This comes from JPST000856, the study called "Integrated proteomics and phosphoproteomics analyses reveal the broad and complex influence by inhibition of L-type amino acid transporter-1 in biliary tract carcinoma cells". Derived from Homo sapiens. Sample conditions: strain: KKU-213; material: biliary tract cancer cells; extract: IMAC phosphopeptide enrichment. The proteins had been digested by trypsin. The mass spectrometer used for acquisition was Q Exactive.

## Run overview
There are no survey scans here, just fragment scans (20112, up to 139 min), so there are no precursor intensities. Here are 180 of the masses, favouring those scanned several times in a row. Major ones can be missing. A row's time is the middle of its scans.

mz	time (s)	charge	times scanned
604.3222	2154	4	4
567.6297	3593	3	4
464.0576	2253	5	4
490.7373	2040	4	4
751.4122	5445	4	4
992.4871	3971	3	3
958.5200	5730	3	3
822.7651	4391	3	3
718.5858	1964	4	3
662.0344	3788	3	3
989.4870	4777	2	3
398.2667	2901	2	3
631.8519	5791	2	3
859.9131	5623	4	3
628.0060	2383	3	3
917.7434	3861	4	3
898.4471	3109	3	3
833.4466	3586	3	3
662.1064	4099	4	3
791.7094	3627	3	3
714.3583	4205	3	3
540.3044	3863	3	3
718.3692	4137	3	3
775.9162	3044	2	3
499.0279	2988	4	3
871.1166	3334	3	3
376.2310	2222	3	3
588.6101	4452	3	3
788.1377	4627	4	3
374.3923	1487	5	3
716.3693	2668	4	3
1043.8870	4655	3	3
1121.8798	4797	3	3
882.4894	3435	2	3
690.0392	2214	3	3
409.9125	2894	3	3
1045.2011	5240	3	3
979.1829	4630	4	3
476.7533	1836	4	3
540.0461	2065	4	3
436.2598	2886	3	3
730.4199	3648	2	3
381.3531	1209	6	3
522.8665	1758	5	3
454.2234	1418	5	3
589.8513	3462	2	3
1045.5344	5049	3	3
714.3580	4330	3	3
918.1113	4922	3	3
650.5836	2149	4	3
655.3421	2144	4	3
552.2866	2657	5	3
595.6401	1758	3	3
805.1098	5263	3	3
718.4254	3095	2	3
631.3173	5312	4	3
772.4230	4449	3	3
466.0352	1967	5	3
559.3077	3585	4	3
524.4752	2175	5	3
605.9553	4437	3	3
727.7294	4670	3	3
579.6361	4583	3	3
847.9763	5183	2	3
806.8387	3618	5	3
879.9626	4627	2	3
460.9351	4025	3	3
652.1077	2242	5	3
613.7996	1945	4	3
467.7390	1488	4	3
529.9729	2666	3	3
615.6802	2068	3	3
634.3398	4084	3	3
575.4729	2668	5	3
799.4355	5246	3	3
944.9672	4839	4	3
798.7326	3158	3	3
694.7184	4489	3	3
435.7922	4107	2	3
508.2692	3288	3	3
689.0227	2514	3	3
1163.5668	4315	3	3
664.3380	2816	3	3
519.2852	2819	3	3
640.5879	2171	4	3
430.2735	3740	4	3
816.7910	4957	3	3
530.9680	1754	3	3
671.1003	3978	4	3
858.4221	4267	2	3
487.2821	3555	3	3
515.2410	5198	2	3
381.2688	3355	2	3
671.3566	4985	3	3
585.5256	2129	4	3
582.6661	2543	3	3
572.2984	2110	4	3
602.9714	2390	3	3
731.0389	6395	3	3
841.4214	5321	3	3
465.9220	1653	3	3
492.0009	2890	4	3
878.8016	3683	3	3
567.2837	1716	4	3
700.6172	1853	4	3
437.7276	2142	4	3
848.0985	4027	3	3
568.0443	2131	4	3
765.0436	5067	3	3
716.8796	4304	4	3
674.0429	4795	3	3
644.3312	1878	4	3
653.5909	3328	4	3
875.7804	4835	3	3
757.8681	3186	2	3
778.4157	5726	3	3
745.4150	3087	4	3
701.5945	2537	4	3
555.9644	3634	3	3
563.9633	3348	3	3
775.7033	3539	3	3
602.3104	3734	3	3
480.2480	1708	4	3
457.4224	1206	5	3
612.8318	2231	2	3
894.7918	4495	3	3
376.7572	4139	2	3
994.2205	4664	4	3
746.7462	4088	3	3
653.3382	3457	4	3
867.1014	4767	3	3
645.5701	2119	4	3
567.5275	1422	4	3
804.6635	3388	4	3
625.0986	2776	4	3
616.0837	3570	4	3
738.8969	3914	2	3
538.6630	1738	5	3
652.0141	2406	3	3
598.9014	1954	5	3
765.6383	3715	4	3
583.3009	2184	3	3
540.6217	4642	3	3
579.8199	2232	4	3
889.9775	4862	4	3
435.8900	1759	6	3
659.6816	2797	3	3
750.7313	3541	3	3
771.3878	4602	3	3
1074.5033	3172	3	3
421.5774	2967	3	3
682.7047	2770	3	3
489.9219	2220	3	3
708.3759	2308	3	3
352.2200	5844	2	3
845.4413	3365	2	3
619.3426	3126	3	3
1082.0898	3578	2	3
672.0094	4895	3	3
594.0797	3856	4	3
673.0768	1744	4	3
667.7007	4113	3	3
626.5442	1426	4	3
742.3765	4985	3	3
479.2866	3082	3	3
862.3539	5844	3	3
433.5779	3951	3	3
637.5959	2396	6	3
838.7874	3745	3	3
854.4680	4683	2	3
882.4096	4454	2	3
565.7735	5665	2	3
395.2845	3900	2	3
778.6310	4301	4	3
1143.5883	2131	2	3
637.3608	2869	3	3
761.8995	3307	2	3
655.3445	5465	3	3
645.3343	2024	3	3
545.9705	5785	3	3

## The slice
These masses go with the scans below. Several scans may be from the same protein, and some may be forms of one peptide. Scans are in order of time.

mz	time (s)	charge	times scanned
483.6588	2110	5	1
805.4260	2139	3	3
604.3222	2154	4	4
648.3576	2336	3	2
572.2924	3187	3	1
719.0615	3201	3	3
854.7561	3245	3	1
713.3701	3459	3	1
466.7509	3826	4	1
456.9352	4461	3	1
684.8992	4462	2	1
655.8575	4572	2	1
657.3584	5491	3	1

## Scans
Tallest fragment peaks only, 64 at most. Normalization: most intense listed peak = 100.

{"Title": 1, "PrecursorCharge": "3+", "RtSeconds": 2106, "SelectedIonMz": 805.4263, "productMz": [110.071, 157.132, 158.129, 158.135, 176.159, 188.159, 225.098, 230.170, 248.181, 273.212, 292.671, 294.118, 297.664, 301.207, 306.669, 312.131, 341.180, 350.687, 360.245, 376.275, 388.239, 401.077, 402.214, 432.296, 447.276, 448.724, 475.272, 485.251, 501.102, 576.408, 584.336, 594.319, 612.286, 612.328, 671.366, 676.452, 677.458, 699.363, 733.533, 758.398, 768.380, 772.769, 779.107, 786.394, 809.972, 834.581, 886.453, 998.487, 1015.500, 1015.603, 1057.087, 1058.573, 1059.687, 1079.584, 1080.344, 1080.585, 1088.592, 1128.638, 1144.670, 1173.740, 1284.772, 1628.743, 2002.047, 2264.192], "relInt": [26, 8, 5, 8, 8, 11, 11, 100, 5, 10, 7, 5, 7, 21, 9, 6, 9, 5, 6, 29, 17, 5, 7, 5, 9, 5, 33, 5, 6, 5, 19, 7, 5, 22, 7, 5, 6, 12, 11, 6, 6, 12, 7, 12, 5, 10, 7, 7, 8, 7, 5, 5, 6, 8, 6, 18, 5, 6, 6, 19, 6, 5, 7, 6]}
Potential peptides: {"[TMT6plex]-ASSHSSQTQGGGS[Phospho]VTK[TMT6plex]K[TMT6plex]": 0.95}
Peak identities:
y1	376.275
y2	733.533
y3	834.581
b1	301.207
b2	388.239
b3	475.272
b4	612.328
b4++	306.669
b5	699.363
b6	786.394
b8	1015.500
y6-H3PO4	1059.687
y8-H3PO4	1173.740
b4-H2O	594.319
b4-H2O++	297.664
b5-H2O++	341.180
b6-H2O	768.380
b7-H2O++	448.724
a1	273.212
a2	360.245
a3	447.276
a4	584.336
a5	671.366
a6	758.398
p-H3PO4+++	772.769
SH internal	225.098
SSH-H2O internal	294.118
SSH internal	312.131
imm(H)	110.071
intact tag	230.170

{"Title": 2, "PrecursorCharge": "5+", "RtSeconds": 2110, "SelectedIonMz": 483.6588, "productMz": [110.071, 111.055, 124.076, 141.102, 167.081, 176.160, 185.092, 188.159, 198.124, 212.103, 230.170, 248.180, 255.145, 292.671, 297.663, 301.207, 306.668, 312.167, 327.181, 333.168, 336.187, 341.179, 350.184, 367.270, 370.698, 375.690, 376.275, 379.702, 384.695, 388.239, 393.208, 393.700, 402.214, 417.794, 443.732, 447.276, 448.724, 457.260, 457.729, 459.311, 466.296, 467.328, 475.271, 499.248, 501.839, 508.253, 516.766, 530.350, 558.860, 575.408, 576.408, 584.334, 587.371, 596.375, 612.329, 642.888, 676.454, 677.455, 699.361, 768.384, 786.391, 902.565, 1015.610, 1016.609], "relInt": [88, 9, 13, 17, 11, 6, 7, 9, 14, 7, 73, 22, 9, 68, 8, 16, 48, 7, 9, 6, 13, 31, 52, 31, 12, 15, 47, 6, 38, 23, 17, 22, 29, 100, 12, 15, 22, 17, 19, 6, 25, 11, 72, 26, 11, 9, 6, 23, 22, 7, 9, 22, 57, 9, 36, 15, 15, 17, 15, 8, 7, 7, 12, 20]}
Same neutral mass as scan 1, in a different charge state and at about the same time. Recurring here: that scan's b1, b2, b3, b4, b4++, b5, b6 and y1.
Potential peptides: {"[TMT6plex]-ASSHSSQTQGGGS[Phospho]VTK[TMT6plex]K[TMT6plex]": 0.98}
Peak identities:
y1	376.275
y2++	367.270
y3++	417.794
y4++	467.328
b1	301.207
b2	388.239
b3	475.271
b4	612.329
b4++	306.668
b5	699.361
b5++	350.184
b6	786.391
b6++	393.700
b7++	457.729
b8++	508.253
y5-H3PO4++	501.839
y6-H3PO4++	530.350
y7-H3PO4++	558.860
y8-H3PO4++	587.371
b3-H2O	457.260
b4-H2O++	297.663
b5-H2O++	341.179
b6-H2O	768.384
b6-H2O++	384.695
b7-H2O++	448.724
b8-H2O++	499.248
a3	447.276
a4	584.334
TK[TMT6plex] internal	459.311
imm(H)	110.071
intact tag	230.170

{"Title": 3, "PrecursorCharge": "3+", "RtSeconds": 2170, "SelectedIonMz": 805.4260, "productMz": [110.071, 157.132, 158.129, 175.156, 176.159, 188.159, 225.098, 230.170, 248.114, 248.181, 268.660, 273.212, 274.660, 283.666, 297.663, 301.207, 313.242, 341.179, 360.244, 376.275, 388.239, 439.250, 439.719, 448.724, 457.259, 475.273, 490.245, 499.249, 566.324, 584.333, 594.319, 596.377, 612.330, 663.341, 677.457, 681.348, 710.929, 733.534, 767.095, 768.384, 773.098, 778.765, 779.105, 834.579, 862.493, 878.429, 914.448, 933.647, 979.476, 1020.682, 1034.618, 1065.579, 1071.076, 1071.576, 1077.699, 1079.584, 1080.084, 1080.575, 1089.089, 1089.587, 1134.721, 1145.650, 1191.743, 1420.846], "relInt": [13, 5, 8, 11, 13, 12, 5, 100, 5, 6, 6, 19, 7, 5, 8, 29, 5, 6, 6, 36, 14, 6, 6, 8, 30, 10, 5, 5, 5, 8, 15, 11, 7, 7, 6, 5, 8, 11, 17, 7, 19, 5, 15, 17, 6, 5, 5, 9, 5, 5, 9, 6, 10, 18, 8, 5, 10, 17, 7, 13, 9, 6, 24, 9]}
Same precursor as scan 1. A modification may sit on another residue here, which would move the fragments between the two sites. Shared peaks include that scan's b1, b2, b3, b4, y1, y2 and y3.
Potential peptides: {"[TMT6plex]-ASSHS[Phospho]SQTQGGGSVTK[TMT6plex]K[TMT6plex]": 0.85, "[TMT6plex]-ASSHSS[Phospho]QTQGGGSVTK[TMT6plex]K[TMT6plex]": 0.05, "[TMT6plex]-ASS[Phospho]HSSQTQGGGSVTK[TMT6plex]K[TMT6plex]": 0.05}
The peaks do not settle the modification site.
Peak identities, assuming the first:
y1	376.275
y2	733.534
y3	834.579
y4	933.647
y5	1020.682
y6	1077.699
y7	1134.721
y8	1191.743
y8++	596.377
y10	1420.846
y10++	710.929
b1	301.207
b2	388.239
b3	475.273
b4	612.330
b3-H2O	457.259
b4-H2O	594.319
b4-H2O++	297.663
b5-H3PO4	681.348
b5-H3PO4++	341.179
b6-H3PO4	768.384
b7-H3PO4++	448.724
b8-H3PO4++	499.249
a1	273.212
a2	360.244
a4	584.333
SH internal	225.098
imm(H)	110.071
intact tag	230.170

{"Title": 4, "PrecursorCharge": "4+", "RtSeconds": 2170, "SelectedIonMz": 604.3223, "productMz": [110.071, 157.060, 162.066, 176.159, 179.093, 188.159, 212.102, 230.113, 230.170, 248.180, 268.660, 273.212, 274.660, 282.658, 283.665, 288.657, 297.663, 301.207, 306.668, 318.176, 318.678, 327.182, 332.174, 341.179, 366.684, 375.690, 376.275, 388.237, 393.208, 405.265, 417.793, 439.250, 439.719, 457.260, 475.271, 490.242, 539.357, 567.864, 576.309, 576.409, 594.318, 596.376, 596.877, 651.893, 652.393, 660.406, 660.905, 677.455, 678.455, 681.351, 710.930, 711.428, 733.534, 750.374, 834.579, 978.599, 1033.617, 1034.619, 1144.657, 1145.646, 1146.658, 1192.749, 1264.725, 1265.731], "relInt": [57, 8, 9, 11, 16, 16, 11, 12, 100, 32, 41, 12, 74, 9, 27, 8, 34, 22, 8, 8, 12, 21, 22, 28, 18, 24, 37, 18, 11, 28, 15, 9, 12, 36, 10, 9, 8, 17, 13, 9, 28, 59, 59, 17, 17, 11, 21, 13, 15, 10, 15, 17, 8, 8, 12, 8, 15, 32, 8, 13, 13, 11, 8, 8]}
The same neutral mass as scan 2, in a different charge state. A modification may sit on another residue here, which would move the fragments between the two sites. The peaks in common include that scan's b1, b2, b3, b4++, y1 and y3++.
Potential peptides: {"[TMT6plex]-ASSHS[Phospho]SQTQGGGSVTK[TMT6plex]K[TMT6plex]": 0.85, "[TMT6plex]-ASS[Phospho]HSSQTQGGGSVTK[TMT6plex]K[TMT6plex]": 0.10}
The peaks do not settle the modification site.
Peak identities, assuming the first:
y1	376.275
y2	733.534
y3	834.579
y3++	417.793
y6++	539.357
y7++	567.864
y8++	596.376
y9++	660.406
y10++	710.930
b1	301.207
b2	388.237
b3	475.271
b4++	306.668
y9-NH3++	651.893
b3-H2O	457.260
b4-H2O	594.318
b4-H2O++	297.663
b5-H3PO4	681.351
b5-H3PO4++	341.179
a1	273.212
imm(H)	110.071
intact tag	230.170
y8++ isotope	596.877
y9-NH3++ isotope	652.393
y10++ isotope	711.428

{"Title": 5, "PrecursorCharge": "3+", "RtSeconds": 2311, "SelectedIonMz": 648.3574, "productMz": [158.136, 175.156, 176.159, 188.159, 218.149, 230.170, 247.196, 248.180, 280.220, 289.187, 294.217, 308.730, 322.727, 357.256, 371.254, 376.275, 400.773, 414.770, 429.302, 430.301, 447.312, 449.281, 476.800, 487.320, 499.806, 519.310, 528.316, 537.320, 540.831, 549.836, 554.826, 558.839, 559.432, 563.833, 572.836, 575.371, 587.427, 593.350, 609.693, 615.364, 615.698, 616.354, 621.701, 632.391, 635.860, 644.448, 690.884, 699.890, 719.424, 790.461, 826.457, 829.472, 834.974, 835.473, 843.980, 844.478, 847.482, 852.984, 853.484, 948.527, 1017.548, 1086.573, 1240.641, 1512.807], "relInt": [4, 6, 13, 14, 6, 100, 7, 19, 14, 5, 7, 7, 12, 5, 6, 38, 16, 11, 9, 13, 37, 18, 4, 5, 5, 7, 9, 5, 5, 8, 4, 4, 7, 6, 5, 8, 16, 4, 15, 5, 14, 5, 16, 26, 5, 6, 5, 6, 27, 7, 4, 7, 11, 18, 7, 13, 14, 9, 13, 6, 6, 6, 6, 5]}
Potential peptides: {"[TMT6plex]-K[TMT6plex]GPSS[Phospho]TGASGQAK[TMT6plex]": 0.95}
Peak identities:
y1	376.275
y2	447.312
y3	575.371
y4	632.391
y5	719.424
y6	790.461
y7	847.482
y8	948.527
b1	587.427
b1++	294.217
b2	644.448
b2++	322.727
b3++	371.254
b4++	414.770
y2-H2O	429.302
y4-NH3	615.364
y7-H2O	829.472
y9-H3PO4	1017.548
b5-H3PO4++	449.281
b6-H3PO4++	499.806
b7-H3PO4++	528.316
b8-H3PO4++	563.833
b10-H3PO4++	635.860
b11-H3PO4++	699.890
a1	559.432
p-H3PO4+++	615.698
intact tag	230.170

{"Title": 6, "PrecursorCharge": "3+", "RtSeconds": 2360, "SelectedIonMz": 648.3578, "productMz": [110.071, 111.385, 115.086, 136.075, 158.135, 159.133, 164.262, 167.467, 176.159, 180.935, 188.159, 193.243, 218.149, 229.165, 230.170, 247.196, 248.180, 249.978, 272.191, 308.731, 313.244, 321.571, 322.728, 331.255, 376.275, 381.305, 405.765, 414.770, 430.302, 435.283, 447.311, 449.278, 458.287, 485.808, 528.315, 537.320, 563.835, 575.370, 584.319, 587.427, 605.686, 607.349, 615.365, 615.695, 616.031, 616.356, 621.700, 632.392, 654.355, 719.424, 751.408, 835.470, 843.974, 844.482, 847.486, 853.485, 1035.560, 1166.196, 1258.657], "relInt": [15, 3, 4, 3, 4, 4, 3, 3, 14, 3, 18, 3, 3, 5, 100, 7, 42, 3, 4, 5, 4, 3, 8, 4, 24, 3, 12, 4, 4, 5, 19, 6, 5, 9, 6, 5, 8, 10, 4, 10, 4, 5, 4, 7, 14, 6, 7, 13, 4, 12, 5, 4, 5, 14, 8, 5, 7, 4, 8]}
The same precursor as scan 5. A modification may sit on another residue here, which would move the fragments between the two sites. Recurring here: that scan's b1, b2++, y1, y2, y3, y4, y5 and y7.
Potential peptides: {"[TMT6plex]-K[TMT6plex]GPS[Phospho]STGASGQAK[TMT6plex]": 0.85, "[TMT6plex]-K[TMT6plex]GPSS[Phospho]TGASGQAK[TMT6plex]": 0.05, "[TMT6plex]-K[TMT6plex]GPSST[Phospho]GASGQAK[TMT6plex]": 0.05}
The peaks do not settle the modification site.
Peak identities, assuming the first:
y1	376.275
y2	447.311
y3	575.370
y4	632.392
y5	719.424
y7	847.486
y9	1035.560
b1	587.427
b2++	322.728
y4-NH3	615.365
y12-H3PO4	1258.657
b4-H3PO4++	405.765
b5-H3PO4++	449.278
b7-H3PO4++	528.315
b8-H3PO4++	563.835
b9-H3PO4++	607.349
p-H3PO4+++	615.695
intact tag	230.170
p-H3PO4+++ isotope	616.031

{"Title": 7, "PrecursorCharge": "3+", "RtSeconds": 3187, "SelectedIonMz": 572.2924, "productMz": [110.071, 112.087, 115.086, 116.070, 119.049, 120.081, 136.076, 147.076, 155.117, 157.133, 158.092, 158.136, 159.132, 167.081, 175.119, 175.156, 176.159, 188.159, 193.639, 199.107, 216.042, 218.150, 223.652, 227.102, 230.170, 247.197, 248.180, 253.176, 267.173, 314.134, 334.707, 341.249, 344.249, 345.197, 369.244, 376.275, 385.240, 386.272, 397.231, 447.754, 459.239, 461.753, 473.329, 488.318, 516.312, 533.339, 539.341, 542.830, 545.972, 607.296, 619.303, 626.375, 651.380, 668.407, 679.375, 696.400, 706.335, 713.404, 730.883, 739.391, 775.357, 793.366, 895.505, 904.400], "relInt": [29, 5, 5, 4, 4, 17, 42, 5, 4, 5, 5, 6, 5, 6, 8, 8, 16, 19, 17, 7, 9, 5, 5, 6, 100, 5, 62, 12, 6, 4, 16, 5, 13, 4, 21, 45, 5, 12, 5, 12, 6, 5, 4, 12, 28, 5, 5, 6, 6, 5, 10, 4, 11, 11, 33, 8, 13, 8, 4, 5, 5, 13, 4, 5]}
Potential peptides: {"[TMT6plex]-RFYPESSY[Phospho]K[TMT6plex]": 0.99}
Peak identities:
y1	376.275
y2	619.303
y3	706.335
y4	793.366
b1	386.272
b1++	193.639
b2	533.339
b2++	267.173
b3	696.400
b4++	397.231
b5++	461.753
y4-H2O	775.357
y5-H2O	904.400
b2-NH3	516.312
b3-NH3	679.375
a3	668.407
PES internal	314.134
imm(R-NH3)	112.087
imm(F)	120.081
imm(Y)	136.076
imm(Y(ph))	216.042
intact tag	230.170

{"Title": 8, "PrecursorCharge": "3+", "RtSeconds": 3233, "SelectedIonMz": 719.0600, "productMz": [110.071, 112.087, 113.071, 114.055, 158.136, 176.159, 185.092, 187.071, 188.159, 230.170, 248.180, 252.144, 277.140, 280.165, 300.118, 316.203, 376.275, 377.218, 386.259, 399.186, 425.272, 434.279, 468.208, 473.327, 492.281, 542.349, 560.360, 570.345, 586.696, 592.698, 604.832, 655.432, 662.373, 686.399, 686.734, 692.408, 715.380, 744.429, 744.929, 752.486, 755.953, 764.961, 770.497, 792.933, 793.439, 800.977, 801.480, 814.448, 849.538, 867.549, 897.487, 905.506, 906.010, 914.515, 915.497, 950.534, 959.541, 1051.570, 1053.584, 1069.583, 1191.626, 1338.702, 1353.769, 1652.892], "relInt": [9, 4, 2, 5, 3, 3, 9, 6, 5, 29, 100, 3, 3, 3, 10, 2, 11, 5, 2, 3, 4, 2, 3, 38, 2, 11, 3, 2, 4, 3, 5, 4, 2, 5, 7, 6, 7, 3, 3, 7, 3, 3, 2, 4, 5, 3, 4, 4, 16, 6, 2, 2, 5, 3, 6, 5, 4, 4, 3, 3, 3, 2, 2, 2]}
Potential peptides: unidentified

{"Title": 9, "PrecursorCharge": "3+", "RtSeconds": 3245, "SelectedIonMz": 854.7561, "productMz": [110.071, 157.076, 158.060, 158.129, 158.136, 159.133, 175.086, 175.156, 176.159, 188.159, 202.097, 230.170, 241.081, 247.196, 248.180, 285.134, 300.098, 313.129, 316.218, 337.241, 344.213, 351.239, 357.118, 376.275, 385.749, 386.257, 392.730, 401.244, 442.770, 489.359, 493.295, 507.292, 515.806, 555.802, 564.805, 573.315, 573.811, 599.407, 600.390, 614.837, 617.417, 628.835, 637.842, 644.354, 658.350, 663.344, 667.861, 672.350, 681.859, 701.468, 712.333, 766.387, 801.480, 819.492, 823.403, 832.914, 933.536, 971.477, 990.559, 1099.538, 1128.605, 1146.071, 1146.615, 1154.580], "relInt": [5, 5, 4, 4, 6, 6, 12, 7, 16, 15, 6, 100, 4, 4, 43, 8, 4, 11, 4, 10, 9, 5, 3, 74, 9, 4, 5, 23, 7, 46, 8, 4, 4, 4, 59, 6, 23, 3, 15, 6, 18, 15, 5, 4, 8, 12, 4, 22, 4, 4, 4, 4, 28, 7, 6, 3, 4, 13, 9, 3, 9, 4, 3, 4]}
Potential peptides: {"[TMT6plex]-NK[TMT6plex]SNEDQS[Phospho]MGNW[Oxidation]QIK[TMT6plex]": 0.95, "[TMT6plex]-NK[TMT6plex]S[Phospho]NEDQSM[Oxidation]GNWQIK[TMT6plex]": 0.05}
The peaks do not settle the modification site.
Peak identities, assuming the first:
y1	376.275
y2	489.359
y3	617.417
y4	819.492
y5	933.536
y6	990.559
b1	344.213
b2	701.468
b2++	351.239
b6	1146.615
b6++	573.811
b7++	637.842
y3-H2O	599.407
y3-NH3	600.390
y4-H2O	801.480
b3-H2O++	385.749
b4-H2O++	442.770
b5-H2O++	507.292
b6-H2O	1128.605
b6-H2O++	564.805
b7-H2O++	628.835
b8-H3PO4++	672.350
b8-H2O++	712.333
b10-H3PO4++	766.387
b11-H3PO4++	823.403
a1	316.218
intact tag	230.170

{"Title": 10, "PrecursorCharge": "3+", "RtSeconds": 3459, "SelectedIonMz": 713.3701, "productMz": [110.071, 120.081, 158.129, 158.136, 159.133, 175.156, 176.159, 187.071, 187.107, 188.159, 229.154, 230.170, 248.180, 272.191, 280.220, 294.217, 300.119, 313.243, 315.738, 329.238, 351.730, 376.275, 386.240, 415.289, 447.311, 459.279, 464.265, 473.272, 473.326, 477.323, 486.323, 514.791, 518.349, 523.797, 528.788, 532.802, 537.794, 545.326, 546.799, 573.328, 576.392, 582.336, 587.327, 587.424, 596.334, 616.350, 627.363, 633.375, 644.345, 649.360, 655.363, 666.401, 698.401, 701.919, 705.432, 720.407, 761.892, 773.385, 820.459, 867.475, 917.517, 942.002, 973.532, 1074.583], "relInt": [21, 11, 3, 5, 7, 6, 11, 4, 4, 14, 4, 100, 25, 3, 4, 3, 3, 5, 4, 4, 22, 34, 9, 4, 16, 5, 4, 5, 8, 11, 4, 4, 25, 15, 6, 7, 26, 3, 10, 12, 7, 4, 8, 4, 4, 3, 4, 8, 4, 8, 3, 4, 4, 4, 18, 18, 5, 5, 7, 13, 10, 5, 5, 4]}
Potential peptides: {"[TMT6plex]-K[TMT6plex]DS[Phospho]SSEVFSDAAK[TMT6plex]": 0.80, "[TMT6plex]-K[TMT6plex]DSSS[Phospho]EVFSDAAK[TMT6plex]": 0.10, "[TMT6plex]-K[TMT6plex]DSS[Phospho]SEVFSDAAK[TMT6plex]": 0.05}
The peaks do not settle the modification site.
Peak identities, assuming the first:
y1	376.275
y2	447.311
y3	518.349
y4	633.375
y5	720.407
y6	867.475
b1	587.424
b1++	294.217
b2++	351.730
y4-NH3	616.350
b3-H3PO4++	386.240
b5-H3PO4++	473.272
b6-H3PO4	1074.583
b6-H3PO4++	537.794
b7-H3PO4++	587.327
b10-H3PO4++	761.892
imm(F)	120.081
intact tag	230.170

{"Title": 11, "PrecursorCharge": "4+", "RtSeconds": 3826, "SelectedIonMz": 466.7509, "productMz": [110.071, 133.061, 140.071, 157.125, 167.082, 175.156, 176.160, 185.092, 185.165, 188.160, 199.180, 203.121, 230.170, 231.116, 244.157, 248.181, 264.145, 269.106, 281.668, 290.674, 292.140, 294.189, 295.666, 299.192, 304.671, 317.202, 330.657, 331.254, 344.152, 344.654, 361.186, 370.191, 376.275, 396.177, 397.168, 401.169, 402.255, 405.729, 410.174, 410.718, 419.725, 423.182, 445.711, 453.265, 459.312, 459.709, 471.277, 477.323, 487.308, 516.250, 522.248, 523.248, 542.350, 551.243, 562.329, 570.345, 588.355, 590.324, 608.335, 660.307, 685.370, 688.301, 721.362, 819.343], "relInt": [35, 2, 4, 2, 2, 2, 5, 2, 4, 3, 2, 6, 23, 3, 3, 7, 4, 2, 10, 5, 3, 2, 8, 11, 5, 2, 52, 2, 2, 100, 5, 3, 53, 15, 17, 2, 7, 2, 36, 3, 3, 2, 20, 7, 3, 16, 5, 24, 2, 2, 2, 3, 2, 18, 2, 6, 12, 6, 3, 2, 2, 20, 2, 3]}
Potential peptides: {"[TMT6plex]-S[Phospho]PGHMVILDQTK[TMT6plex]": 0.99}
Peak identities:
y1	376.275
y2	477.323
b1	397.168
b3	551.243
b4	688.301
b4++	344.654
b5	819.343
b5++	410.174
b6++	459.709
b7++	516.250
y2-H2O	459.312
y3-NH3	588.355
y3-H2O++	294.189
b3-H3PO4	453.265
b4-H3PO4	590.324
b4-H3PO4++	295.666
b5-H3PO4	721.362
b5-H3PO4++	361.186
b5-H2O++	401.169
b6-H3PO4++	410.718
a3	523.248
a4	660.307
MV-CO internal	203.121
MV internal	231.116
HM internal	269.106
PGH internal	292.140
PGHM internal	423.182
PGHMV internal	522.248
imm(H)	110.071
intact tag	230.170

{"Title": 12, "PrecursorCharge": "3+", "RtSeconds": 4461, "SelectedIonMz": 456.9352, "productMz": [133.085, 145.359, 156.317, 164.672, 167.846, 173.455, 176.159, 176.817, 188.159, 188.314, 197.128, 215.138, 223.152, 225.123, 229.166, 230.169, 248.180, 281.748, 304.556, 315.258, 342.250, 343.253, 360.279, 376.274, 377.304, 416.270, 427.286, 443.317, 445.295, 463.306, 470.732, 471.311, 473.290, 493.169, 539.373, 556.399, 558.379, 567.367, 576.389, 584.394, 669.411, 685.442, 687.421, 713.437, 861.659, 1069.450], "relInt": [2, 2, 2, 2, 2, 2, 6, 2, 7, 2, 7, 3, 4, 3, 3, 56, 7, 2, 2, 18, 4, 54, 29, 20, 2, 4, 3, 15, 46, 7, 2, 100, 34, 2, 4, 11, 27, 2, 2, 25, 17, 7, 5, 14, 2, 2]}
Potential peptides: {"[TMT6plex]-LQLELS[Phospho]K[TMT6plex]": 0.99}
Peak identities:
y1	376.274
b1	343.253
b2	471.311
b3	584.394
b4	713.437
y2-H3PO4	445.295
y2-H3PO4++	223.152
y3-H3PO4	558.379
y4-H3PO4	687.421
b3-NH3	567.367
a1	315.258
a2	443.317
a3	556.399
a4	685.442
intact tag	230.169

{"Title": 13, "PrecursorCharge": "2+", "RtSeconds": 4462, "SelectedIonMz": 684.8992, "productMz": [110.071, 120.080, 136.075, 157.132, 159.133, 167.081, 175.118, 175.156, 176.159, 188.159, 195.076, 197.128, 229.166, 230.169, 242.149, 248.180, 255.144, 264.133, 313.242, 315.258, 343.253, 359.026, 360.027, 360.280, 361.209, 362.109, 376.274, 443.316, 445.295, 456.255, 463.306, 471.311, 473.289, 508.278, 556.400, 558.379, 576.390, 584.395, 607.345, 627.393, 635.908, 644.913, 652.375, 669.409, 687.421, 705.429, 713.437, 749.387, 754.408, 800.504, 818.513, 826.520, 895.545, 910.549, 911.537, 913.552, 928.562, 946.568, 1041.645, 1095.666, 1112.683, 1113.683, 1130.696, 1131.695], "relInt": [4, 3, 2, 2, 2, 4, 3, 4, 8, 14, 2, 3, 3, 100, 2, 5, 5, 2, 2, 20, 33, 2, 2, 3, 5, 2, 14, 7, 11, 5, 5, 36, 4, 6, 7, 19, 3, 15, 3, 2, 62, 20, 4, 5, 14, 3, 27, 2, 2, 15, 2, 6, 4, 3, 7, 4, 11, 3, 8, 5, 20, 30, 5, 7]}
The same neutral mass as scan 12, in a different charge state and at about the same time. Recurring here: that scan's b1, b2, b3, b4 and y1.
Potential peptides: {"[TMT6plex]-LQLELS[Phospho]K[TMT6plex]": 0.99}
Peak identities:
y1	376.274
b1	343.253
b2	471.311
b3	584.395
b4	713.437
b5	826.520
y2-H3PO4	445.295
y3-H3PO4	558.379
y4-H3PO4	687.421
y5-H3PO4	800.504
y6-H3PO4	928.562
b6-H3PO4	895.545
a1	315.258
a2	443.316
a3	556.400
p-H3PO4++	635.908
QL internal	242.149
intact tag	230.169

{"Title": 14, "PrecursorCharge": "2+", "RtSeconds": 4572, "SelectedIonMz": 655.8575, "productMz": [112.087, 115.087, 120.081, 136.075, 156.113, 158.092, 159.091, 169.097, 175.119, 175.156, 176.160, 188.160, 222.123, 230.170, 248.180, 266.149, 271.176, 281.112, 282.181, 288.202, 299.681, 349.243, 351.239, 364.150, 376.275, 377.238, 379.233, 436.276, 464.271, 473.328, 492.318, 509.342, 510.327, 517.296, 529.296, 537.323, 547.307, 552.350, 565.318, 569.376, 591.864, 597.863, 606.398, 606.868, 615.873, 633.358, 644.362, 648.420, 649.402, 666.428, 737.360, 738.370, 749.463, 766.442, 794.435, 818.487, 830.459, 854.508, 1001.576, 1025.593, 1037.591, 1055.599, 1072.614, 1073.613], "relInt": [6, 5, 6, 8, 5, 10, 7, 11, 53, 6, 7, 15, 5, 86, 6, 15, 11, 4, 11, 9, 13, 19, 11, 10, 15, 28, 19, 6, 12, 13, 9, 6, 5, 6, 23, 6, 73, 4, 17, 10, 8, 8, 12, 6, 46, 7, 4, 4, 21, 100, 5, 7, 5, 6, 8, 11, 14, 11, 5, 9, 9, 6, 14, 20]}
Potential peptides: {"[TMT6plex]-FST[Phospho]PPAILR": 0.99}
Peak identities:
y1	175.119
y2	288.202
y5	569.376
y6	666.428
b1	377.238
b2	464.271
y1-NH3	158.092
y2-NH3	271.176
y5-NH3	552.350
y6-NH3	649.402
y7-H3PO4	749.463
b3-H3PO4	547.307
b4-H3PO4	644.362
a1	349.243
a2	436.276
p-H3PO4++	606.868
PA internal	169.097
PPA internal	266.149
PAI internal	282.181
PPAI internal	379.233
PPAIL internal	492.318
imm(R-NH3)	112.087
imm(F)	120.081
intact tag	230.170

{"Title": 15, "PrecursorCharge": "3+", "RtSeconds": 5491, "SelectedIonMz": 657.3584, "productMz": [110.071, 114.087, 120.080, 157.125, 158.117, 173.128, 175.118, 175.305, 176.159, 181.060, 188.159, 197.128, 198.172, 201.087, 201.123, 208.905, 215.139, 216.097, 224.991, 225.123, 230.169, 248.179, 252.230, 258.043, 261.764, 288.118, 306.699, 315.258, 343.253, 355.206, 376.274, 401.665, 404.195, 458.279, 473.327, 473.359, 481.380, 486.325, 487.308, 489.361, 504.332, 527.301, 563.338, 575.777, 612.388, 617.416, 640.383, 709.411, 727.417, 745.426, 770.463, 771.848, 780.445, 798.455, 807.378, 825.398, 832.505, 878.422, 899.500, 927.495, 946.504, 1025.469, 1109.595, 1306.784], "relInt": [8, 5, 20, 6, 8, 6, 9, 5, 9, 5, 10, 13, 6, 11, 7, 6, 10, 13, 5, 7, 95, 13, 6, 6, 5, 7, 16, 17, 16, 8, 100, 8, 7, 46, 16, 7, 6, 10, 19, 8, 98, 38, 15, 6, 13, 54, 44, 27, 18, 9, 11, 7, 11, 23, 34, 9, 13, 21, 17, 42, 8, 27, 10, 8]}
Potential peptides: {"[TMT6plex]-IDS[Phospho]LSAQ[Deamidated]LSQLQK[TMT6plex]": 0.90}
Peak identities:
y1	376.274
y2	504.332
y3	617.416
y5	832.505
b1	343.253
b2	458.279
b5	825.398
b7	1025.469
y2-H2O	486.325
y2-NH3	487.308
b3-H3PO4	527.301
b4-H3PO4	640.383
b5-H3PO4	727.417
b5-H2O	807.378
b6-H3PO4	798.455
b6-H2O	878.422
b7-H3PO4	927.495
a1	315.258
LS-CO internal	173.128
AQ[Deamidated] internal	201.087
LS internal	201.123
SQ internal	216.097
SAQ[Deamidated] internal	288.118
intact tag	230.169

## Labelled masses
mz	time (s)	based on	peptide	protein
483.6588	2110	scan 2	[TMT6plex]-ASSHSSQTQGGGS[Phospho]VTK[TMT6plex]K[TMT6plex]	LMNA
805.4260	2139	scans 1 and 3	[TMT6plex]-ASSHSSQTQGGGS[Phospho]VTK[TMT6plex]K[TMT6plex]	LMNA
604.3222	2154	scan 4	[TMT6plex]-ASSHS[Phospho]SQTQGGGSVTK[TMT6plex]K[TMT6plex] (site uncertain)	LMNA
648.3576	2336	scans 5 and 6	[TMT6plex]-K[TMT6plex]GPSS[Phospho]TGASGQAK[TMT6plex]	SLTM
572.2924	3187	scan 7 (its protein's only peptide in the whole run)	[TMT6plex]-RFYPESSY[Phospho]K[TMT6plex]	OCLN (rests on one peptide)
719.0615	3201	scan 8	unassigned	-
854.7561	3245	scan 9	[TMT6plex]-NK[TMT6plex]SNEDQS[Phospho]MGNW[Oxidation]QIK[TMT6plex] (site uncertain)	LMNA
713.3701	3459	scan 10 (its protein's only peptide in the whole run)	[TMT6plex]-K[TMT6plex]DS[Phospho]SSEVFSDAAK[TMT6plex] (site uncertain)	ARHGAP21 (rests on one peptide)
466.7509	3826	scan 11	[TMT6plex]-S[Phospho]PGHMVILDQTK[TMT6plex]	SLTM
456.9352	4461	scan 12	[TMT6plex]-LQLELS[Phospho]K[TMT6plex]	LMNA (or a close relative)
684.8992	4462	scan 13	[TMT6plex]-LQLELS[Phospho]K[TMT6plex]	LMNA (or a close relative)
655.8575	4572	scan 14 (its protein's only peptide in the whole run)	[TMT6plex]-FST[Phospho]PPAILR	MYBL1 (rests on one peptide)
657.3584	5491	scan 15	[TMT6plex]-IDS[Phospho]LSAQ[Deamidated]LSQLQK[TMT6plex]	LMNA

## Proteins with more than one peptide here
- Scans 1, 2, 3, 4, 9, 12, 13 and 15: 4 peptides of Prelamin-A/C (LMNA, P02545). These scans cover residues 102-108, 299-311, 402-418 and 456-470 of its 664 residues. 1 of the peptides could also come from a close relative.
- Scans 5, 6 and 11: 2 peptides of SAFB-like transcription modulator (SLTM, Q9NWH9). These scans cover residues 340-352 and 553-564 of its 1034 residues.